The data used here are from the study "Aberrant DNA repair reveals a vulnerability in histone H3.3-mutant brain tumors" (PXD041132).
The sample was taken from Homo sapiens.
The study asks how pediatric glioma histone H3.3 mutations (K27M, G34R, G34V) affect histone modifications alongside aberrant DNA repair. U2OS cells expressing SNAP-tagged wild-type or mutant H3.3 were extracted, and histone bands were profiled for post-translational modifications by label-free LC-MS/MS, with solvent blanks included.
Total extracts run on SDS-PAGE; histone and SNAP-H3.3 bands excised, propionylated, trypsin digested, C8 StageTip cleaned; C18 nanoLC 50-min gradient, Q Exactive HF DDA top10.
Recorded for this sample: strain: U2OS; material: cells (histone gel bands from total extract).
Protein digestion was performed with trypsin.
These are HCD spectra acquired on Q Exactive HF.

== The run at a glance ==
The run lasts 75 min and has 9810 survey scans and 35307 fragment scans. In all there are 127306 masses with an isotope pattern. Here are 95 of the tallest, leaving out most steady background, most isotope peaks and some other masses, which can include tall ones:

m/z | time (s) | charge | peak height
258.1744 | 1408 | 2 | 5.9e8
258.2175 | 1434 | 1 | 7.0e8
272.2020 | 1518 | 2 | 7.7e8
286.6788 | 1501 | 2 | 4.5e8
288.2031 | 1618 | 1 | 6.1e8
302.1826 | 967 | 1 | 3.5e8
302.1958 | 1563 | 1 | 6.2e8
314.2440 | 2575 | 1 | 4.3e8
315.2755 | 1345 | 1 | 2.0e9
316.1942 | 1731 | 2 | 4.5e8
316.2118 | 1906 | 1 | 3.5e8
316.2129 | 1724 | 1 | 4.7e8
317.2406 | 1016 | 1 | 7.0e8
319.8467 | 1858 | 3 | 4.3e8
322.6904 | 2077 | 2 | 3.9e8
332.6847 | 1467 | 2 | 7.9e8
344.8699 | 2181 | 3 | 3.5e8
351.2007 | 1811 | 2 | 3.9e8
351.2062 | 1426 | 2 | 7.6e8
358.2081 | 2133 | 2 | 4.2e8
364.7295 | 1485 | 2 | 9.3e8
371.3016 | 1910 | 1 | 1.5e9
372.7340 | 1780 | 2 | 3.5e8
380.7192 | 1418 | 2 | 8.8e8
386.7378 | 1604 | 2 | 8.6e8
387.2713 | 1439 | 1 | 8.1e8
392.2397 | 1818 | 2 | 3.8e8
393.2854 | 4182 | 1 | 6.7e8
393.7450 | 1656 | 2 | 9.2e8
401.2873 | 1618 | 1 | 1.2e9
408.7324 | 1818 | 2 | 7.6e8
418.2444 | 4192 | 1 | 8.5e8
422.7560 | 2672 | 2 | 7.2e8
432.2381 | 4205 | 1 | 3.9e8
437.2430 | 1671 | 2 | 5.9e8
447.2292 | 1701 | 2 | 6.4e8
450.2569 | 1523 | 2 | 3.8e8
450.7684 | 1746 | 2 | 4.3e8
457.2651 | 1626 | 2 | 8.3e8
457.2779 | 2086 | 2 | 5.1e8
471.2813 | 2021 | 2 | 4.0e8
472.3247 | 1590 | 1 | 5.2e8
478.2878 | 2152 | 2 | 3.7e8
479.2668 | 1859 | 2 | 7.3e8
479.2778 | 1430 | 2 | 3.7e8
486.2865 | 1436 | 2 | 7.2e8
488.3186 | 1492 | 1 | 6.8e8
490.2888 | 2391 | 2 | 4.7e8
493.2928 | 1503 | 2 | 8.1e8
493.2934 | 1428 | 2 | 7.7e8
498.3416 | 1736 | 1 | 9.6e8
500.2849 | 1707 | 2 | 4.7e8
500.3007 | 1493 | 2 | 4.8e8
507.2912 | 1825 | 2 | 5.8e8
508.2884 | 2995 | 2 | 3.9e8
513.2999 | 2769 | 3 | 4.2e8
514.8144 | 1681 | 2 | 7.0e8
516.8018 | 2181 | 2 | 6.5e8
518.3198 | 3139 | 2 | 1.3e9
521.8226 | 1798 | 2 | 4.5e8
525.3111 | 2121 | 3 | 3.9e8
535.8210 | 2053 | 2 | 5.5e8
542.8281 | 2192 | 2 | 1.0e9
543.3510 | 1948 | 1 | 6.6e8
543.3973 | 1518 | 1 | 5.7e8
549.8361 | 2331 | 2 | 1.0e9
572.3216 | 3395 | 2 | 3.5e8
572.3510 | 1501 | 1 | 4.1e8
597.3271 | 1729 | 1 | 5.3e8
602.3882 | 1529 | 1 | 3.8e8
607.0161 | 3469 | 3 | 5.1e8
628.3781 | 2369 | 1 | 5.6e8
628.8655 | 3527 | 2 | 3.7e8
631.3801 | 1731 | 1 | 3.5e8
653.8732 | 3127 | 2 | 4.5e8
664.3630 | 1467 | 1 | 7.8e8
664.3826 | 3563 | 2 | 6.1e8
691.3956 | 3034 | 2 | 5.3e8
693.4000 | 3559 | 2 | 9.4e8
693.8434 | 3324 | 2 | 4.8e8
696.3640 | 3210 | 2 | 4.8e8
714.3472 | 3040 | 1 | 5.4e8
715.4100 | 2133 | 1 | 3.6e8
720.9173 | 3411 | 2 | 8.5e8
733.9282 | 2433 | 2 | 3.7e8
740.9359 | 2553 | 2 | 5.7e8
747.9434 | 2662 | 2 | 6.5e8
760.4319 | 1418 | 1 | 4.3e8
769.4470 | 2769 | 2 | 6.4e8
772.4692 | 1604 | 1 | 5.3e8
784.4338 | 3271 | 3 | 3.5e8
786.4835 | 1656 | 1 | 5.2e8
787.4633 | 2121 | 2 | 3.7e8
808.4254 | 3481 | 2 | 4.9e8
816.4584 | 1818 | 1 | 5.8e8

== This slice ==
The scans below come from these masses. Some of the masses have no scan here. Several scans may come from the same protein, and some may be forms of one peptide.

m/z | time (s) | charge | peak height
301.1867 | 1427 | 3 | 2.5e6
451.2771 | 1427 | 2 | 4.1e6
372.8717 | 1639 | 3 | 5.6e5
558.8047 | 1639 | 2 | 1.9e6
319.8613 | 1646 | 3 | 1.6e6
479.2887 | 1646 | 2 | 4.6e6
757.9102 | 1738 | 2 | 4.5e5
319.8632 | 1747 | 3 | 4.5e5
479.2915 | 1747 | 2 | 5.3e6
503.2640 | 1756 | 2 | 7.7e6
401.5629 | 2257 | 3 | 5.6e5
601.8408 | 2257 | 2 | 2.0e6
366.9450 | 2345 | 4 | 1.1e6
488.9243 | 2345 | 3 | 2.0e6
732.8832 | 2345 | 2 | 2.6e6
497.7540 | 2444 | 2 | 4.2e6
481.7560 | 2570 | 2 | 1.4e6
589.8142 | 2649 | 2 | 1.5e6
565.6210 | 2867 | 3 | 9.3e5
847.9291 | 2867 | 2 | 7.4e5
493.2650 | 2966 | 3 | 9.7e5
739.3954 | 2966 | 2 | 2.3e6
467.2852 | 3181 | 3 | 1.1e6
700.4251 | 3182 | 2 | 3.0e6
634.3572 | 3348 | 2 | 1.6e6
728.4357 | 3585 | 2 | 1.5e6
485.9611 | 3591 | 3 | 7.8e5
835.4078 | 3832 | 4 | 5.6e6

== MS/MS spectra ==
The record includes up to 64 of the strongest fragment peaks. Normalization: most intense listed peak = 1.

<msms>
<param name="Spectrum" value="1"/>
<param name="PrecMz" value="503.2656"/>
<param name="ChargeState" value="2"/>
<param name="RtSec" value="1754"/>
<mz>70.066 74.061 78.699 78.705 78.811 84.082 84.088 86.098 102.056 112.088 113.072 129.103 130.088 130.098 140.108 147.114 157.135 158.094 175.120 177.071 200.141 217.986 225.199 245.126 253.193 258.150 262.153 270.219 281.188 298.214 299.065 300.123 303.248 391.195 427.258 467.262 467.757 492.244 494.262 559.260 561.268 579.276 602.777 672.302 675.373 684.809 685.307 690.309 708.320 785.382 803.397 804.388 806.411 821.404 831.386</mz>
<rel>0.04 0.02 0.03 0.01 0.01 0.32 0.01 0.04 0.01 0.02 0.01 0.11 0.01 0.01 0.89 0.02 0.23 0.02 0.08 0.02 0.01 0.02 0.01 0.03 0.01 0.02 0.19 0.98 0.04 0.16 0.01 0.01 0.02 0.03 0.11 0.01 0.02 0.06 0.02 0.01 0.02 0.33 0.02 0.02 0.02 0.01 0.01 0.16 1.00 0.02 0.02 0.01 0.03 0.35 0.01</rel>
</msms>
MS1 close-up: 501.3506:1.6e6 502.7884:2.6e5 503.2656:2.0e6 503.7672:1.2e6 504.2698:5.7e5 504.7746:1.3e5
Fragment annotation: y1 +R (175.120), y2 +S (262.153), y3 +E (391.195), y4 +T (492.244), y5 +S (579.276), y6 +E (708.320), y7 +L (821.404), b2 +K(prop)L (298.214), b3 +E (427.258), y1-17 (158.094), y2-17 (245.126), y5-18 (561.268), y6-18 (690.309), y7-18 (803.397), b2-17 (281.188), a1 (157.135), a2 (270.219), prec-18^2+ (494.262), immonium T (74.061), immonium L/I (86.098), immonium E (102.056), immonium R-17 (112.088)
Putative peptide: K(prop)LESTESR - 85%

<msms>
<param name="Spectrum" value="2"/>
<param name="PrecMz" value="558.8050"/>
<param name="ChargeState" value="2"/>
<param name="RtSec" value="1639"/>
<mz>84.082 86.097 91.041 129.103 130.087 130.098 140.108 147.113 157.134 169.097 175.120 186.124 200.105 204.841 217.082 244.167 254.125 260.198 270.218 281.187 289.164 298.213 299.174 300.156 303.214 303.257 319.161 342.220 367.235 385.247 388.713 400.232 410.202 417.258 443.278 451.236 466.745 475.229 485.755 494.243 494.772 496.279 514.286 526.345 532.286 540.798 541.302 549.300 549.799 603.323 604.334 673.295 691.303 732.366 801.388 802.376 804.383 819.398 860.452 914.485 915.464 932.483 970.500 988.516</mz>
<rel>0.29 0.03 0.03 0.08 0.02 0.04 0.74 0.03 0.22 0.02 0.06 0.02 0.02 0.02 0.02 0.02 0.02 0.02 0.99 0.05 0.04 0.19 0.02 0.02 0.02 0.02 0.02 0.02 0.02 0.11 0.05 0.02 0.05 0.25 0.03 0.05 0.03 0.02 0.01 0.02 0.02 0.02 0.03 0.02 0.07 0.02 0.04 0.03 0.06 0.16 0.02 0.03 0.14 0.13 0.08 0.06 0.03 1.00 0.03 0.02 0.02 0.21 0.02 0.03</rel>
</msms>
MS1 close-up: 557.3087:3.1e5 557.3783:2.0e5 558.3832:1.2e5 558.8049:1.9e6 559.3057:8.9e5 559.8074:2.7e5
Fragment annotation: y1 +K (147.113), y2 +R (303.214), y3 +N (417.258), y4 +D (532.286), y5 +A (603.323), y6 +E (732.366), y7 +S (819.398), y7^2+ (410.202), y8 +L (932.483), y8^2+ (466.745), b2 +K(prop)L (298.213), b3 +S (385.247), b4 +E (514.286), b8 (970.500), b8^2+ (485.755), y1-18 (129.103), y1-17 (130.087), y3-17 (400.232), y7-18 (801.388), y7-17 (802.376), y8-17 (915.464), b2-17 (281.187), b3-18 (367.235), b4-18 (496.279), a1 (157.134), a2 (270.218), prec-18^2+ (549.799), SE internal (217.082), immonium K-17 (84.082), immonium L/I (86.097)
Putative peptide: K(prop)LSEADNRK - 90%

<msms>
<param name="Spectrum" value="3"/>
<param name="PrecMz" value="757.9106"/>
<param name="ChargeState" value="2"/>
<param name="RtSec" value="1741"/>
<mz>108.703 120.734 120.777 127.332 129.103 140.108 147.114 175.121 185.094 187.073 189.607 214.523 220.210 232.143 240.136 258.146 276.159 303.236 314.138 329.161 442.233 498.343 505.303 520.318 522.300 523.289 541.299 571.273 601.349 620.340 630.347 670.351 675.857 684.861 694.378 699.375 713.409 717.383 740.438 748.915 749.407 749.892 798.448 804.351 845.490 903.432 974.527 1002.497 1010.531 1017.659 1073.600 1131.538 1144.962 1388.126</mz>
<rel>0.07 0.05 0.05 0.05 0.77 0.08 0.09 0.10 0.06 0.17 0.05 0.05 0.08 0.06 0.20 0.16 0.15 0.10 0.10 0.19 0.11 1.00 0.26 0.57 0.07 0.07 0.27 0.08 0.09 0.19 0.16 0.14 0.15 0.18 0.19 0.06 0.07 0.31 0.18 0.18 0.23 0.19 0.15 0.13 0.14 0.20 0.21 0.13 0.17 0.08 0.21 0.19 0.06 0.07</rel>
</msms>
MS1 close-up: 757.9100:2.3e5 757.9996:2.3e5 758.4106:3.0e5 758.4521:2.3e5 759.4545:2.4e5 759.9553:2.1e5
Fragment annotation: nothing assigned
Putative peptide: no reliable match

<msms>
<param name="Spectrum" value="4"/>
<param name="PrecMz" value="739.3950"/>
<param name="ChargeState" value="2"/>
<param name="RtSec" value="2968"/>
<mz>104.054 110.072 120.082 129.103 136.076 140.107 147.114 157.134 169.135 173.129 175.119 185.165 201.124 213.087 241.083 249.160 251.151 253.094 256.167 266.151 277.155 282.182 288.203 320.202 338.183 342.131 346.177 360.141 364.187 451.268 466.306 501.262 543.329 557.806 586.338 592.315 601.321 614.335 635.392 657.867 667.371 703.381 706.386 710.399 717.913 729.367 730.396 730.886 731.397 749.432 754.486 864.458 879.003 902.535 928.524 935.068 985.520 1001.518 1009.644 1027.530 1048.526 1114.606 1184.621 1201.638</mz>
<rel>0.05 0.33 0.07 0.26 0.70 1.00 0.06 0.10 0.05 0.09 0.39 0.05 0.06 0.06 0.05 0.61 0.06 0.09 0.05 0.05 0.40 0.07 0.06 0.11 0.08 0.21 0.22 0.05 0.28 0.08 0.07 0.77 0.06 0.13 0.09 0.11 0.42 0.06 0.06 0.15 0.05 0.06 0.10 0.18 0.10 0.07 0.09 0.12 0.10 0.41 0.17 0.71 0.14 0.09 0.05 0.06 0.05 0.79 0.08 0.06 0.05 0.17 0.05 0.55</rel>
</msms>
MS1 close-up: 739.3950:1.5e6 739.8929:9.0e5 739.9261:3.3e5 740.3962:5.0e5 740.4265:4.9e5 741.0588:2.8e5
Fragment annotation: y1 +R (175.119), y2 +I (288.203), y3 +Y (451.268), y4 +K(prop) (635.392), y5 +N (749.432), y6 +D (864.458), y7 +H (1001.518), y7^2+ (501.262), y8 +L (1114.606), y8^2+ (557.806), y9 +S (1201.638), y9^2+ (601.321), y10^2+ +L (657.867), b2 +YL (277.155), b3 +S (364.187), b5 +LH (614.335), b6 +D (729.367), b8 +NK(prop) (1027.530), y9-17 (1184.621), y9-18^2+ (592.315), b3-18 (346.177), a2 (249.160), a5 (586.338), prec-18^2+ (730.396), prec-17^2+ (730.886), LS-28 internal (173.129), LS internal (201.124), LH internal (251.151), HD internal (253.094), SLH internal (338.183), immonium H (110.072), immonium Y (136.076)
Putative peptide: YLSLHDNK(prop)YIR - 90%

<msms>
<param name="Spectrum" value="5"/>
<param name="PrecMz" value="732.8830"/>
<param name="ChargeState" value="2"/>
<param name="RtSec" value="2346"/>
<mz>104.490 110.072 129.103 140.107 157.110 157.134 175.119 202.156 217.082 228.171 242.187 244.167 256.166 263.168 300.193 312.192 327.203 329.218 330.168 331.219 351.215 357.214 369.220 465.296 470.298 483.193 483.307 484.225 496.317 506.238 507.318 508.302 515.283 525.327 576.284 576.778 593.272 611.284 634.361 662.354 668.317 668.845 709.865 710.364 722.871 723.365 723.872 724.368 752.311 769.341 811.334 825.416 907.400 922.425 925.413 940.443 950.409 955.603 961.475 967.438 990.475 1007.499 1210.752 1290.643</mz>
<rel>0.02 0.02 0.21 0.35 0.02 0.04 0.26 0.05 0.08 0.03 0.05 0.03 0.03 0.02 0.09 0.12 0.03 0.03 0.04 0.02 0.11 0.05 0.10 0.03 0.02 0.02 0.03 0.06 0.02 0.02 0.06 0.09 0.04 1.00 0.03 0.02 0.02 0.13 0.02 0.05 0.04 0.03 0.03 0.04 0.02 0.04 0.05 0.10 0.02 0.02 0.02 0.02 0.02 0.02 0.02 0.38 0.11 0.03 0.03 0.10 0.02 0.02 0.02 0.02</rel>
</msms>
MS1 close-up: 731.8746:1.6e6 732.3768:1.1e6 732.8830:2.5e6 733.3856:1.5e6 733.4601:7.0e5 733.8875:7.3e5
Fragment annotation: y1 +R (175.119), y2 +R (331.219), y4 +PP (525.327), y8 (1007.499), b2 +SE (217.082), b3 +I (330.168), b5 +KG (515.283), b6 +F (662.354), b7 +Y (825.416), b8 +D (940.443), b11 +PPR (1290.643), y1-18 (157.110), y4-18 (507.318), y4-17 (508.302), y8-17 (990.475), b8-18 (922.425), a6 (634.361), prec-17^2+ (724.368), IK internal (242.187), PPR internal (351.215)
Putative peptide: SEIKGFYDPPRR - 99%

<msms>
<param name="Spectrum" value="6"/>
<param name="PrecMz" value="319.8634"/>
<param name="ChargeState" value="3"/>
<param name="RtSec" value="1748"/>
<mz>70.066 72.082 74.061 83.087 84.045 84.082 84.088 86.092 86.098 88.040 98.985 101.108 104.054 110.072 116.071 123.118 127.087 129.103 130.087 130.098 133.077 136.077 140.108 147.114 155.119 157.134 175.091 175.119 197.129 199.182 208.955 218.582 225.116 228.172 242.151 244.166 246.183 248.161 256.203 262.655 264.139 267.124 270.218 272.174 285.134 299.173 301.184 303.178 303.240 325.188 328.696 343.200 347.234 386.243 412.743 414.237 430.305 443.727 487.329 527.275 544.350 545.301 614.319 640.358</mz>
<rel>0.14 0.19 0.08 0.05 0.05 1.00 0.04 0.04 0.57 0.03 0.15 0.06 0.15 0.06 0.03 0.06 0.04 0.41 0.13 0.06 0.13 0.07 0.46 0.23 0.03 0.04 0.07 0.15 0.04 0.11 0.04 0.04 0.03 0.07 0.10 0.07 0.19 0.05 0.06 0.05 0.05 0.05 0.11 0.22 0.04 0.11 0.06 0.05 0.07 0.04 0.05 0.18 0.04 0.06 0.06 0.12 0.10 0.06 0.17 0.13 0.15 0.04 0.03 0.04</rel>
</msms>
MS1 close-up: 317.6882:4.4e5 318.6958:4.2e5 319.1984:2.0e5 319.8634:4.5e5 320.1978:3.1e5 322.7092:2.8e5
Fragment annotation: y1 +K (147.114), y1^2+ (74.061), y2 +V (246.183), y3 +K(prop) (430.305), y4 +G (487.329), y4^2+ (244.166), y5 +G (544.350), b2 +KV (228.172), b3 +D (343.200), b4 +A (414.237), y1-18 (129.103), y1-17 (130.087), b3-18 (325.188), a1 (101.108), a4 (386.243), GGK(prop) internal (299.173), immonium V (72.082), immonium K-17 (84.082), immonium D (88.040)
Putative peptide: KVDAGGK(prop)VK - 90%

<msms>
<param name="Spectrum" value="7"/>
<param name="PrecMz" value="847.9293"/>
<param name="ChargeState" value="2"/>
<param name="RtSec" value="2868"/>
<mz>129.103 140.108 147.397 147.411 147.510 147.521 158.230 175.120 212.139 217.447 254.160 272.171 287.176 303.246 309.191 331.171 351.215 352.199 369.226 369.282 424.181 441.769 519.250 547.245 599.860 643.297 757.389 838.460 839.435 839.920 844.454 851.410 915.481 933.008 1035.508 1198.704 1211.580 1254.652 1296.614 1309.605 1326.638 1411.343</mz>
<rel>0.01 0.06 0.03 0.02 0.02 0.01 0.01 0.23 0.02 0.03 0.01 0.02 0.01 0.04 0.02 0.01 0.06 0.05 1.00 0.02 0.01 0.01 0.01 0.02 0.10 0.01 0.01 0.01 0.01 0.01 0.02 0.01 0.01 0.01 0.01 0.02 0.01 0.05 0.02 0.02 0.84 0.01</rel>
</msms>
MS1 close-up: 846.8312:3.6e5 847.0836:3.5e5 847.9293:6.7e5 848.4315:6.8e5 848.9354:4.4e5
Fragment annotation: y1 +R (175.120), y2 +P (272.171), y3 +P (369.226), y7 (851.410), y8 +K(prop) (1035.508), b3 +SSR (331.171), b5 +SE (547.245), b7 +IK(prop) (844.454), b11 (1326.638), y2-18 (254.160), y3-18 (351.215), y3-17 (352.199), b6-17 (643.297), b11-17 (1309.605), a5 (519.250)
Putative peptide: SSRSEIK(prop)GFYDPPR - 90%

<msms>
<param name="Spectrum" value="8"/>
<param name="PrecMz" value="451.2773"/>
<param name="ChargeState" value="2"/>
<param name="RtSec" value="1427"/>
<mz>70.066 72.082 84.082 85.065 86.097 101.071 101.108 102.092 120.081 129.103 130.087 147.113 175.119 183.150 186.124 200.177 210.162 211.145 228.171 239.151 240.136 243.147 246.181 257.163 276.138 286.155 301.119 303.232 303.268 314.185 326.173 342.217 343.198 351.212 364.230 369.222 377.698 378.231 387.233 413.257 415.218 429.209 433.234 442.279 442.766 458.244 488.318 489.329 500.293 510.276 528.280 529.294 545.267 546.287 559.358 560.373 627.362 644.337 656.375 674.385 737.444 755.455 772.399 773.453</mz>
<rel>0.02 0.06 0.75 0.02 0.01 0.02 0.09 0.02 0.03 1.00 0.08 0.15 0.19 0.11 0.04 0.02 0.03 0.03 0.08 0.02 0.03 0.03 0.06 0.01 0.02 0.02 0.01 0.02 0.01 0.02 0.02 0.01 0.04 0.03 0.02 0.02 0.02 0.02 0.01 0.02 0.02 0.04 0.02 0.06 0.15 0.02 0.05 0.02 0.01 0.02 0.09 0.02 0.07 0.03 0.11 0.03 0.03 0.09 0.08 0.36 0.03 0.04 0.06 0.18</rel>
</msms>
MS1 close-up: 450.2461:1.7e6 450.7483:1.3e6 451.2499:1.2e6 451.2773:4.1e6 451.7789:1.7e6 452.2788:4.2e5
Relative to scan 6, this peptide measures about 56.03 Da lighter. Recurring here: that scan's b2, b3, y1 and y2. Moved by the same mass: that scan's y5 to 488.318.
Fragment annotation: y1 +K (147.113), y2 +V (246.181), y5 +GGK (488.318), y6 +A (559.358), y7 +D (674.385), y8 +V (773.453), y8^2+ (387.233), b2 +KV (228.171), b3 +D (343.198), b6 +AGG (528.280), b7 +K (656.375), y1-18 (129.103), y1-17 (130.087), b2-18 (210.162), b2-17 (211.145), b3-17 (326.173), b8-18^2+ (369.222), a1 (101.108), a2 (200.177), prec-17^2+ (442.766), GGK internal (243.147), AGGK internal (314.185), GGKV internal (342.217), immonium V (72.082), immonium K-17 (84.082)
Putative peptide: KVDAGGKVK - 99%

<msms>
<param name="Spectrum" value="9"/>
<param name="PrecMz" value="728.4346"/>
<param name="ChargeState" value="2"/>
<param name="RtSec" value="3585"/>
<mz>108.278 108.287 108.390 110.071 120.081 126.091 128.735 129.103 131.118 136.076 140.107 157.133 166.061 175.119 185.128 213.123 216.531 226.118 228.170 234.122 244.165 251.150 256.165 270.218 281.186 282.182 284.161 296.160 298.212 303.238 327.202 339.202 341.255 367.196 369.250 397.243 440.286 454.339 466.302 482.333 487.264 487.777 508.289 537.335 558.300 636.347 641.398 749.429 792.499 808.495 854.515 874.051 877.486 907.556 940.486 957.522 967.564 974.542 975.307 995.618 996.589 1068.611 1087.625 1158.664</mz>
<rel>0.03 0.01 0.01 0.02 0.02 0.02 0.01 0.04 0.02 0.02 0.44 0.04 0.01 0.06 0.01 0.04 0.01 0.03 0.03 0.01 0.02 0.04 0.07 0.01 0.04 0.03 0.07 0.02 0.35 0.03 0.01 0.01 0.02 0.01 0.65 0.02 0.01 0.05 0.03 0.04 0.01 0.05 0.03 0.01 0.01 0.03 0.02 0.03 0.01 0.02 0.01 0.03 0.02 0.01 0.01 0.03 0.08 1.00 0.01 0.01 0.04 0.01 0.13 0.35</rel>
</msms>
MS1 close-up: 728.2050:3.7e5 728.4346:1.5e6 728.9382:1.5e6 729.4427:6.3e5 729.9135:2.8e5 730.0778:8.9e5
Fragment annotation: y1 +R (175.119), y4 +GYL (508.289), y5 +Q (636.347), y6 +L (749.429), y7 +Q (877.486), y8 +P (974.542), y8^2+ (487.777), y9 +I (1087.625), y10 +A (1158.664), b2 +IK(prop) (298.212), b3 +A (369.250), b4 +I (482.333), y8-17 (957.522), b2-17 (281.186), a2 (270.218), a3 (341.255), a4 (454.339), AI-28 internal (157.133), AI internal (185.128), PQ internal (226.118), K(prop)A-28 internal (228.170), K(prop)A internal (256.165), AIP internal (282.182), IPQ internal (339.202), K(prop)AIP internal (466.302), immonium Y (136.076)
Putative peptide: IK(prop)AIPQLQGYLR - 90%

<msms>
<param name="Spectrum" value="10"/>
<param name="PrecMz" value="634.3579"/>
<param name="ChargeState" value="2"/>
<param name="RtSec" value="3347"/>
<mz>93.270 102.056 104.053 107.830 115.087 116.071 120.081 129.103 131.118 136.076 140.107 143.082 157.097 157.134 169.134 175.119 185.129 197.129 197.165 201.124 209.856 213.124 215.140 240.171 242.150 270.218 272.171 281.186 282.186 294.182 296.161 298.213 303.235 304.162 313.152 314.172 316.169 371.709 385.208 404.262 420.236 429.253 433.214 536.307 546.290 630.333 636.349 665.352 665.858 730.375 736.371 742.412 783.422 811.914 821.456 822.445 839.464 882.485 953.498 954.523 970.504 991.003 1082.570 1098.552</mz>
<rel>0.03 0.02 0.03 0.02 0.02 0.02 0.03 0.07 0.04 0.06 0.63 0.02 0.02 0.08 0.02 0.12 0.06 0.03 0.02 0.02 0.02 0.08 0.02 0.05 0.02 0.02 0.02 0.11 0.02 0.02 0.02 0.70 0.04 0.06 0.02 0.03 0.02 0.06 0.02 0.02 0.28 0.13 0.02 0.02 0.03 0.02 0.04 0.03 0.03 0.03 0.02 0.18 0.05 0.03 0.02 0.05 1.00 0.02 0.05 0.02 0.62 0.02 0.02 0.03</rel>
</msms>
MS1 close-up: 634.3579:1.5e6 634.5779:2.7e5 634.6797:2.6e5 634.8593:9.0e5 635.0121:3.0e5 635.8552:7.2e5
Fragment annotation: y1 +R (175.119), y2 +E (304.162), y4 +LE (546.290), y6 +PV (742.412), y6^2+ (371.709), y7 +P (839.464), y7^2+ (420.236), y8 +M (970.504), b2 +LK(prop) (298.213), b3 +M (429.253), y7-18 (821.456), y7-17 (822.445), b2-17 (281.186), a2 (270.218), PV-28 internal (169.134), PV internal (197.129), PPV internal (294.182), K(prop)M internal (316.169), PPVLE internal (536.307), PPVLEE internal (665.352), immonium E (102.056), immonium M (104.053)
Putative peptide: LK(prop)MPPVLEER - 90%

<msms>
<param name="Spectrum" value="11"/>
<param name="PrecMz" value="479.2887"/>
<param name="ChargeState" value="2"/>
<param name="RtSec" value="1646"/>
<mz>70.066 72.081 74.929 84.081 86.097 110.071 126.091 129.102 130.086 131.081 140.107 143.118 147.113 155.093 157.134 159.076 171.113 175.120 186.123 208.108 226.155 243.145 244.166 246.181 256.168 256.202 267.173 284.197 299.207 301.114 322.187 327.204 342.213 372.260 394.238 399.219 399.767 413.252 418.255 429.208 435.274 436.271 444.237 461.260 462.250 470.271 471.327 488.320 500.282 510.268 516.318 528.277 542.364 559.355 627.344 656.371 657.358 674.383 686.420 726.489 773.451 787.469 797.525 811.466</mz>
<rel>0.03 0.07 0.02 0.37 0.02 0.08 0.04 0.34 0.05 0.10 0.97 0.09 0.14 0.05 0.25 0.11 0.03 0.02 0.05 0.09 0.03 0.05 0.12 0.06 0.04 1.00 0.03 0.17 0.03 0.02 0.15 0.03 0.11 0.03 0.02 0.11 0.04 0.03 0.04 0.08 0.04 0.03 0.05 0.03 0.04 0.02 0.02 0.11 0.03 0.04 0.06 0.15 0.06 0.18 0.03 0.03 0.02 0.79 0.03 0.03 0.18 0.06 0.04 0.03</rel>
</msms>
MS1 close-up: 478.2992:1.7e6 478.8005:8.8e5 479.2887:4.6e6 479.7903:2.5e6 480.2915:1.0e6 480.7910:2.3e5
Against scan 8, the neutral mass is about 56.02 Da heavier. Shared peaks include that scan's y1, y2, y5, y6, y7 and y8. Shifted by that mass: scan 8's b2 to 284.197.
Fragment annotation: y1 +K (147.113), y2 +V (246.181), y5 +GGK (488.320), y6 +A (559.355), y7 +D (674.383), y8 +V (773.451), b2 +K(prop)V (284.197), b8 (811.466), y1-18 (129.102), y1-17 (130.086), y7-18 (656.371), y7-17 (657.358), b2-17 (267.173), a1 (157.134), a2 (256.202), GK internal (186.123), GGK internal (243.145), DAGG internal (301.114), GGKV internal (342.213), immonium V (72.081), immonium K-17 (84.081)
Putative peptide: K(prop)VDAGGKVK - 90%

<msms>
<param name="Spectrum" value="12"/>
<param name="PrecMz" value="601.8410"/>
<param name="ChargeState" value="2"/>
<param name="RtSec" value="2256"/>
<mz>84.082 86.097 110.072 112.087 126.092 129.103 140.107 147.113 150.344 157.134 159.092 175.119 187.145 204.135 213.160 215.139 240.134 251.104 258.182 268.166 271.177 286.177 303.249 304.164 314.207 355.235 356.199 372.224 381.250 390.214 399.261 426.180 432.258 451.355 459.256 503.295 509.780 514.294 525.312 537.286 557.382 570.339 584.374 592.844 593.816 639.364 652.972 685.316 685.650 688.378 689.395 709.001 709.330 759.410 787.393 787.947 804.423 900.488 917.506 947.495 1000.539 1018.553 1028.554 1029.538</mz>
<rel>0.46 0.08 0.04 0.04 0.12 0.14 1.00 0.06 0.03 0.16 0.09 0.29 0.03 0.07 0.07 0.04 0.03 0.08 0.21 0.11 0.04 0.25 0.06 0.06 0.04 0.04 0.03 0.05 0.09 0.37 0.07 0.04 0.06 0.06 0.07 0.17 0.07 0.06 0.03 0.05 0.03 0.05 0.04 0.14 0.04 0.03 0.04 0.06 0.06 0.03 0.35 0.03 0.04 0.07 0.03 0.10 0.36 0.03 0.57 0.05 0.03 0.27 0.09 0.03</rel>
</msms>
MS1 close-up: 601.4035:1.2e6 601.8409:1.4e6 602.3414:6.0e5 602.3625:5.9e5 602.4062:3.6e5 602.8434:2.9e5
Fragment annotation: y1 +R (175.119), y2 +E (304.164), y3 +K (432.258), y4 +A (503.295), y6 +SV (689.395), y7 +D (804.423), y8 +L (917.506), y8^2+ (459.256), y9 +T (1018.553), y9^2+ (509.780), b2 +K(prop)T (286.177), b3 +L (399.261), y7-17 (787.393), y8-17 (900.488), y9-18 (1000.539), b2-18 (268.166), b3-18 (381.250), a1 (157.134), a2 (258.182), TL-28 internal (187.145), TL internal (215.139), immonium K-17 (84.082), immonium L/I (86.097), immonium R-17 (112.087)
Putative peptide: K(prop)TLDSVAKER - 90%

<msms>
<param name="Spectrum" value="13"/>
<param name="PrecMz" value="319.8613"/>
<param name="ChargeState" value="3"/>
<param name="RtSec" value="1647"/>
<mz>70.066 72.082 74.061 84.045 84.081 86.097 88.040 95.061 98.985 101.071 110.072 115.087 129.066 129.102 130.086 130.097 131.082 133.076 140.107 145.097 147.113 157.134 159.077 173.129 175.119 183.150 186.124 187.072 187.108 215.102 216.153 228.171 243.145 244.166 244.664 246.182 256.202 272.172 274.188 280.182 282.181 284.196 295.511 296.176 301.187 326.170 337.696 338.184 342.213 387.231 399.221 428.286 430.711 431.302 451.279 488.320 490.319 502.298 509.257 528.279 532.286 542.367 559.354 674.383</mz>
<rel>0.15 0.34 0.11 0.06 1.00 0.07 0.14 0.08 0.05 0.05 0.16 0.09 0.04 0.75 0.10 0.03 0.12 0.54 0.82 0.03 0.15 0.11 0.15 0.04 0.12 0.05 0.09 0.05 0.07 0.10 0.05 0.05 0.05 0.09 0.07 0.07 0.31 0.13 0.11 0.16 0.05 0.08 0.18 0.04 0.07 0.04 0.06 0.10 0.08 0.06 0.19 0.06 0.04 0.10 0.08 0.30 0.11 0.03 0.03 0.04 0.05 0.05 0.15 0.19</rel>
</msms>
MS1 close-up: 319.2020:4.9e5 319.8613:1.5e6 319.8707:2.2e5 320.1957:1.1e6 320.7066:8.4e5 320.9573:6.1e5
The same neutral mass as scan 11, in a different charge state and at about the same time. Recurring here: that scan's b2, y1, y2, y5, y6 and y7.
Fragment annotation: y1 +K (147.113), y1^2+ (74.061), y2 +V (246.182), y4 +GK (431.302), y4^2+ (216.153), y5 +G (488.320), y5^2+ (244.664), y6 +A (559.354), y6^2+ (280.182), y7 +D (674.383), y7^2+ (337.696), y8^2+ +V (387.231), b2 +K(prop)V (284.196), b3 +D (399.221), y1-18 (129.102), y1-17 (130.086), y2-18 (228.171), a1 (157.134), a2 (256.202), GGK internal (243.145), GGKV internal (342.213), immonium V (72.082), immonium K-17 (84.081), immonium D (88.040)
Putative peptide: K(prop)VDAGGKVK - 90%

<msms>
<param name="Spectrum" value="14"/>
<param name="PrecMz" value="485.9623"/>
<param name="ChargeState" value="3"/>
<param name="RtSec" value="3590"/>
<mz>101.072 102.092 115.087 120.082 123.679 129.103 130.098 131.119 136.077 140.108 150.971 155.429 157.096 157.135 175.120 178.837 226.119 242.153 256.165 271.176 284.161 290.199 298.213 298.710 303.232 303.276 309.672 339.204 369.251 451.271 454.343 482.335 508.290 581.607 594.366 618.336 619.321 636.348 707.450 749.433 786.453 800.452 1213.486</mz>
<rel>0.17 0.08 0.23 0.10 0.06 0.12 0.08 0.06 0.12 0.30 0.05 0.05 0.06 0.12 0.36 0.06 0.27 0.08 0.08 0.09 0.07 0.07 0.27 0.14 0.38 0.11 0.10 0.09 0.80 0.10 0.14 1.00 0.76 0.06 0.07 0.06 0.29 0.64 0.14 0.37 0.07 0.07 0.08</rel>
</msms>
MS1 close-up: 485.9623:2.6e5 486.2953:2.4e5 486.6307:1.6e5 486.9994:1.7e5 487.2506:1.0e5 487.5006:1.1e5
Same neutral mass as scan 9, in a different charge state and at about the same time. The peaks in common include that scan's b2, b3, b4, y1, y4, y5 and y6.
Fragment annotation: y1 +R (175.120), y3 +YL (451.271), y4 +G (508.290), y5 +Q (636.348), y6 +L (749.433), b2 +IK(prop) (298.213), b3 +A (369.251), b4 +I (482.335), b5^2+ +P (290.199), b6 +Q (707.450), y2-17 (271.176), y5-17 (619.321), a4 (454.343), PQ internal (226.119), K(prop)A internal (256.165), IPQ internal (339.204), immonium Q (101.072), immonium Y (136.077)
Putative peptide: IK(prop)AIPQLQGYLR - 80%

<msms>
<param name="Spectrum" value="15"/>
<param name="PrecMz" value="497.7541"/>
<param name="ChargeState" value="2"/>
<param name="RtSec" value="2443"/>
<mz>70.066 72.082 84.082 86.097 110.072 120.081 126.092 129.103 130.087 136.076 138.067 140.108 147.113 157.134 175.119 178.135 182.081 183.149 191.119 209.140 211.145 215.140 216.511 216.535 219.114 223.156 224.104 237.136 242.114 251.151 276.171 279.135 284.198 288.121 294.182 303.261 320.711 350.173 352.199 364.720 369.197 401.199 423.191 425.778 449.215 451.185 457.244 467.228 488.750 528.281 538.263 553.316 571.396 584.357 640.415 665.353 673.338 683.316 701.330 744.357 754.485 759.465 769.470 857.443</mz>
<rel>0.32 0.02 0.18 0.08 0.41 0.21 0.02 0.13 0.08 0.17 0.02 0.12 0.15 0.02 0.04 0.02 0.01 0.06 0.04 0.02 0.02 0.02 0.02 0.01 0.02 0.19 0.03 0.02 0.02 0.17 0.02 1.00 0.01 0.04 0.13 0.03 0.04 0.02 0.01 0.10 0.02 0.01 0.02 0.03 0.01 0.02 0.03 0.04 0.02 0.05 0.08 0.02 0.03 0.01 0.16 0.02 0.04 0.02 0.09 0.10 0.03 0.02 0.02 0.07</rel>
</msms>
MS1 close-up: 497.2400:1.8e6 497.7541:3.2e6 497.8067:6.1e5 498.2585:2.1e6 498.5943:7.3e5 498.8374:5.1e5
Fragment annotation: y1 +K (147.113), y2 +F (294.182), y3 +Y (457.244), y4 +A (528.281), y6 +TD (744.357), y7 +L (857.443), b2 +HL (251.151), b3 +T (352.199), b4 +D (467.228), b5 +A (538.263), b6 +Y (701.330), y1-18 (129.103), y1-17 (130.087), y2-18 (276.171), b4-18 (449.215), b6-18 (683.316), a2 (223.156), a6 (673.338), prec-18^2+ (488.750), LT internal (215.140), TDA internal (288.121), TDAY internal (451.185), immonium K-17 (84.082), immonium L/I (86.097), immonium H (110.072), immonium F (120.081), immonium Y (136.076)
Putative peptide: HLTDAYFK - 99%

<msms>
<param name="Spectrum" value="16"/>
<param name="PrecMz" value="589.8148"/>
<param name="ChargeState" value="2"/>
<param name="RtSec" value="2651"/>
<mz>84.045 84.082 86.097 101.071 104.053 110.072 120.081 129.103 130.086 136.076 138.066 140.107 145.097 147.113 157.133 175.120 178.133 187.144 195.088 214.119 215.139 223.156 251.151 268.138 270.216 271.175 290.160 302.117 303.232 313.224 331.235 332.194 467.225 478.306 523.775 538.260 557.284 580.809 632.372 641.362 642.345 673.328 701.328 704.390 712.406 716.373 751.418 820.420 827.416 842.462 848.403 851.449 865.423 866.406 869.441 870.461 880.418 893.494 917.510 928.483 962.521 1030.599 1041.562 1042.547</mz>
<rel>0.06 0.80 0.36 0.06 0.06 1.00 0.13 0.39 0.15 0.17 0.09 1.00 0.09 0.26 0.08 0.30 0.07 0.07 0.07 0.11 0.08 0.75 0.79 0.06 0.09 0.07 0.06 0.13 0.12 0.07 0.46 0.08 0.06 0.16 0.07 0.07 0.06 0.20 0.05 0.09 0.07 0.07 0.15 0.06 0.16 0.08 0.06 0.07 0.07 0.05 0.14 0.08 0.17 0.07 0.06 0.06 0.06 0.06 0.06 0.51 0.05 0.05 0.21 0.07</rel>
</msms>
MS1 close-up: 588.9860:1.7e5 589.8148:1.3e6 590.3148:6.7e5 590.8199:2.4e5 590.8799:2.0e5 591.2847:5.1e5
Against scan 15, the neutral mass is about 184.12 Da heavier. Shared peaks include scan 15's b2, b4, b5, b6 and y1. Moved by the same mass: that scan's y2 to 478.306 (y3 here), y3 to 641.362 (y4 here), y4 to 712.406 (y5 here), y6 to 928.483 (y7 here), y7 to 1041.562 (y8 here).
Fragment annotation: y1 +K (147.113), y2 +K(prop) (331.235), y3 +F (478.306), y4 +Y (641.362), y5 +A (712.406), y6 +D (827.416), y7 +T (928.483), y8 +L (1041.562), b2 +HL (251.151), b4 +TD (467.225), b5 +A (538.260), b6 +Y (701.328), b7 +F (848.403), y1-18 (129.103), y1-17 (130.086), y2-18 (313.224), a2 (223.156), a6 (673.328), prec-18^2+ (580.809), LT-28 internal (187.144), LT internal (215.139), immonium K-17 (84.082), immonium L/I (86.097), immonium H (110.072), immonium F (120.081), immonium Y (136.076)
Putative peptide: HLTDAYFK(prop)K - 90%

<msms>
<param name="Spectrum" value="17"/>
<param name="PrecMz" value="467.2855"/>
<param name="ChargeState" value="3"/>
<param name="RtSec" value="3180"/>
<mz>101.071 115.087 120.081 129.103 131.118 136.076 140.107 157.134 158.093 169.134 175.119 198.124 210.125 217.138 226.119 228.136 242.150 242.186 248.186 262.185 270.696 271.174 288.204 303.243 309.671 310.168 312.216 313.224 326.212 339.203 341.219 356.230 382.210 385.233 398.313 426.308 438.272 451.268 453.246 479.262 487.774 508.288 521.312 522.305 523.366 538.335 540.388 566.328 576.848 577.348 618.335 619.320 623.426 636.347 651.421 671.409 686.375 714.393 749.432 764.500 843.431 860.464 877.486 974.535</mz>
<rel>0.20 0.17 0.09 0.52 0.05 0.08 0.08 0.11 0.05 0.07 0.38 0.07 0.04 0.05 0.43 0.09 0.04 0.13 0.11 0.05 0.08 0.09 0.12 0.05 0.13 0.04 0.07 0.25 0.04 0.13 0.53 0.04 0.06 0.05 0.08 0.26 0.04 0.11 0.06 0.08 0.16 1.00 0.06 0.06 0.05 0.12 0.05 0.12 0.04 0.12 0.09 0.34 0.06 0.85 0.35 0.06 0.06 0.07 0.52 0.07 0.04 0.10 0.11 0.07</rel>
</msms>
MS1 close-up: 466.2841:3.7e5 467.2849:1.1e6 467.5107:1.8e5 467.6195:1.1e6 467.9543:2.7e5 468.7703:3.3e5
Relative to scan 9, this peptide measures about 56.02 Da lighter. The peaks in common include scan 9's y1, y4, y5, y6, y7, y8 and y8^2+. Moved by the same mass: scan 9's b2 to 242.186, b3 to 313.224, b4 to 426.308.
Fragment annotation: y1 +R (175.119), y2 +L (288.204), y3 +Y (451.268), y4 +G (508.288), y5 +Q (636.347), y6 +L (749.432), y7 +Q (877.486), y8 +P (974.535), y8^2+ (487.774), b2 +IK (242.186), b3 +A (313.224), b4 +I (426.308), b5 +P (523.366), b5^2+ (262.185), b6 +Q (651.421), b6^2+ (326.212), b7 +L (764.500), y1-17 (158.093), y2-17 (271.174), y5-17 (619.320), y5-17^2+ (310.168), y7-17 (860.464), y8-17^2+ (479.262), b8-17^2+ (438.272), a4 (398.313), a6 (623.426), PQ-28 internal (198.124), PQ internal (226.119), QL internal (242.150), IPQ internal (339.203), immonium Q (101.071), immonium Y (136.076)
Putative peptide: IKAIPQLQGYLR - 99%

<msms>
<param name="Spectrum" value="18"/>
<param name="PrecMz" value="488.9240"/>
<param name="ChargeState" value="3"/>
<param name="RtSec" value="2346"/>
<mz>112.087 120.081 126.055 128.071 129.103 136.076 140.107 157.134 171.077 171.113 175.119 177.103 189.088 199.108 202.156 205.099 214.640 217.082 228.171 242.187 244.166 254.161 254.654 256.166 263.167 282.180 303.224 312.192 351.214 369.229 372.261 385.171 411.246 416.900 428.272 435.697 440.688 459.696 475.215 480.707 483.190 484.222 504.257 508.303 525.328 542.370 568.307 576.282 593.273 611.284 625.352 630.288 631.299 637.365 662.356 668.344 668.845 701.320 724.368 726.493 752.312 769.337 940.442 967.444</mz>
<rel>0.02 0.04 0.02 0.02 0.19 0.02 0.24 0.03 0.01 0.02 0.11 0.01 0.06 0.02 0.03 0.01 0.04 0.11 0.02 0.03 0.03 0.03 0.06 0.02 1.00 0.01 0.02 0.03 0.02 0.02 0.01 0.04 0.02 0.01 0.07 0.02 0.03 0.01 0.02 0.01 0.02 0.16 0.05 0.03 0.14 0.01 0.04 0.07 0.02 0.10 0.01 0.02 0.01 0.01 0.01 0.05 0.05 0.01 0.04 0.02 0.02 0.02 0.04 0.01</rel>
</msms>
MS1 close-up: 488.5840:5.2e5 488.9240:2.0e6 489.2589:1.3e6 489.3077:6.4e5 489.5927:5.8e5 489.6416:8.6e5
The same neutral mass as scan 5, in a different charge state and at about the same time. Shared peaks include that scan's b2, b6, b8, y1 and y4.
Fragment annotation: y1 +R (175.119), y3 +PR (428.272), y3^2+ (214.640), y4 +P (525.328), y4^2+ (263.167), y8^2+ (504.257), y9^2+ +K (568.307), y10^3+ +I (416.900), b2 +SE (217.082), b6 (662.356), b8 +YD (940.442), y3-17 (411.246), y4-17 (508.303), y4-17^2+ (254.654), a2 (189.088), GF-28 internal (177.103), GF internal (205.099), IK internal (242.187), PR internal (254.161), PPR internal (351.214), GFYD internal (483.190), immonium R-17 (112.087), immonium F (120.081), immonium Y (136.076)
Putative peptide: SEIKGFYDPPRR - 99%

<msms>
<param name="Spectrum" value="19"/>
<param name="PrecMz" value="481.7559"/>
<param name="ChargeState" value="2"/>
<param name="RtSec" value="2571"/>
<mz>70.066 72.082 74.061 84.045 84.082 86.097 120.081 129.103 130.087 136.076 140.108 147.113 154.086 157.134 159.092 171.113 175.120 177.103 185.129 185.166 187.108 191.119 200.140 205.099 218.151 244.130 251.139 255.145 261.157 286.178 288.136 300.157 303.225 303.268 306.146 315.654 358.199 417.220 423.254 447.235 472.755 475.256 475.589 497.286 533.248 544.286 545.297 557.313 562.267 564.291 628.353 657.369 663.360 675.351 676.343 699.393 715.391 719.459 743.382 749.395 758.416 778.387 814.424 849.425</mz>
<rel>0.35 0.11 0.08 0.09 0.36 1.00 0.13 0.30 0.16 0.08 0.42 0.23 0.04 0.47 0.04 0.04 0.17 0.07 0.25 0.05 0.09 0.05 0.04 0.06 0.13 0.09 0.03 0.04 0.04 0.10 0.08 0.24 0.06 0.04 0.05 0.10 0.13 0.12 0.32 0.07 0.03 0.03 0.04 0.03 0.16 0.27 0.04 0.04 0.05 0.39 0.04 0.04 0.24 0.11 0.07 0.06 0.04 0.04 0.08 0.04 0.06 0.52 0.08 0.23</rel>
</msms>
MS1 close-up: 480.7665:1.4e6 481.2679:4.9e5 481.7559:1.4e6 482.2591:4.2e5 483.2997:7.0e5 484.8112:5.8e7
Fragment annotation: y1 +R (175.120), y3 +NQ (417.220), y4 +F (564.291), y5 +V (663.360), y6 +D (778.387), y7 +A (849.425), b2 +LA (185.129), b3 +D (300.157), a2 (157.134), prec-18^2+ (472.755), immonium V (72.082), immonium Q-17 (84.045), immonium L/I (86.097), immonium F (120.081)
Putative peptide: LADVFNQR - 95%

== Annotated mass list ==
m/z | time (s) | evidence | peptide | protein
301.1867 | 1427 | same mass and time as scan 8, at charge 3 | KVDAGGKVK | RPL6
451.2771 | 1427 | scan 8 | KVDAGGKVK | RPL6
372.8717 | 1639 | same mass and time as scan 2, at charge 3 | K(prop)LSEADNRK | SSR3
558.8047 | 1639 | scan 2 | K(prop)LSEADNRK | SSR3
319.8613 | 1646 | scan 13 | K(prop)VDAGGKVK | RPL6
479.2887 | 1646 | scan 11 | K(prop)VDAGGKVK | RPL6
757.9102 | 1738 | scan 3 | unknown | -
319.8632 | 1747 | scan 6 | KVDAGGK(prop)VK | RPL6
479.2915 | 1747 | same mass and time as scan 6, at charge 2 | KVDAGGK(prop)VK | RPL6
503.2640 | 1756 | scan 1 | K(prop)LESTESR | LMNA
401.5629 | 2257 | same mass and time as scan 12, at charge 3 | K(prop)TLDSVAKER | LMNA
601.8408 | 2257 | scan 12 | K(prop)TLDSVAKER | LMNA
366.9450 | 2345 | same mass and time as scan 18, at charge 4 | SEIKGFYDPPRR | HNRNPH3
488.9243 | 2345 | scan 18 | SEIKGFYDPPRR | HNRNPH3
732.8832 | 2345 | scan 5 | SEIKGFYDPPRR | HNRNPH3
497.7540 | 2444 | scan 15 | HLTDAYFK | RPL6
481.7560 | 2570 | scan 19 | LADVFNQR | CLP1
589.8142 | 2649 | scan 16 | HLTDAYFK(prop)K | RPL6
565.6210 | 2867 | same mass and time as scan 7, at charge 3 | SSRSEIK(prop)GFYDPPR | HNRNPH3
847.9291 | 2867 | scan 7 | SSRSEIK(prop)GFYDPPR | HNRNPH3
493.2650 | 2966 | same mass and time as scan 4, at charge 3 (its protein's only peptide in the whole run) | YLSLHDNK(prop)YIR | WDR82 (rests on one peptide)
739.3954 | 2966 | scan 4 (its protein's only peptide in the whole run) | YLSLHDNK(prop)YIR | WDR82 (rests on one peptide)
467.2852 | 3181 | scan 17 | IKAIPQLQGYLR | RPL6
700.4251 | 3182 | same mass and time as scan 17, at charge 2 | IKAIPQLQGYLR | RPL6
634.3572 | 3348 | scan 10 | LK(prop)MPPVLEER | MRPS22
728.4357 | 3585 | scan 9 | IK(prop)AIPQLQGYLR | RPL6
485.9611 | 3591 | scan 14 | IK(prop)AIPQLQGYLR (uncertain) | RPL6, if the peptide is right
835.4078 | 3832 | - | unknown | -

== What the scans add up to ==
- Scans 1 and 12: 2 peptides of Prelamin-A/C (LMNA, P02545). These scans cover residues 90-99 and 420-427 of its 664 residues.
- Scans 5, 7 and 18: 2 peptides of Heterogeneous nuclear ribonucleoprotein H3 (HNRNPH3, P31942). These scans cover residues 91-105 of its 346 residues.
- Scans 6, 8, 9, 11, 13, 15, 16 and 17: 4 peptides of Large ribosomal subunit protein eL6 (RPL6, Q02878). These scans cover residues 20-28, 211-219 and 261-272 of its 288 residues. Scan 14 may belong here too.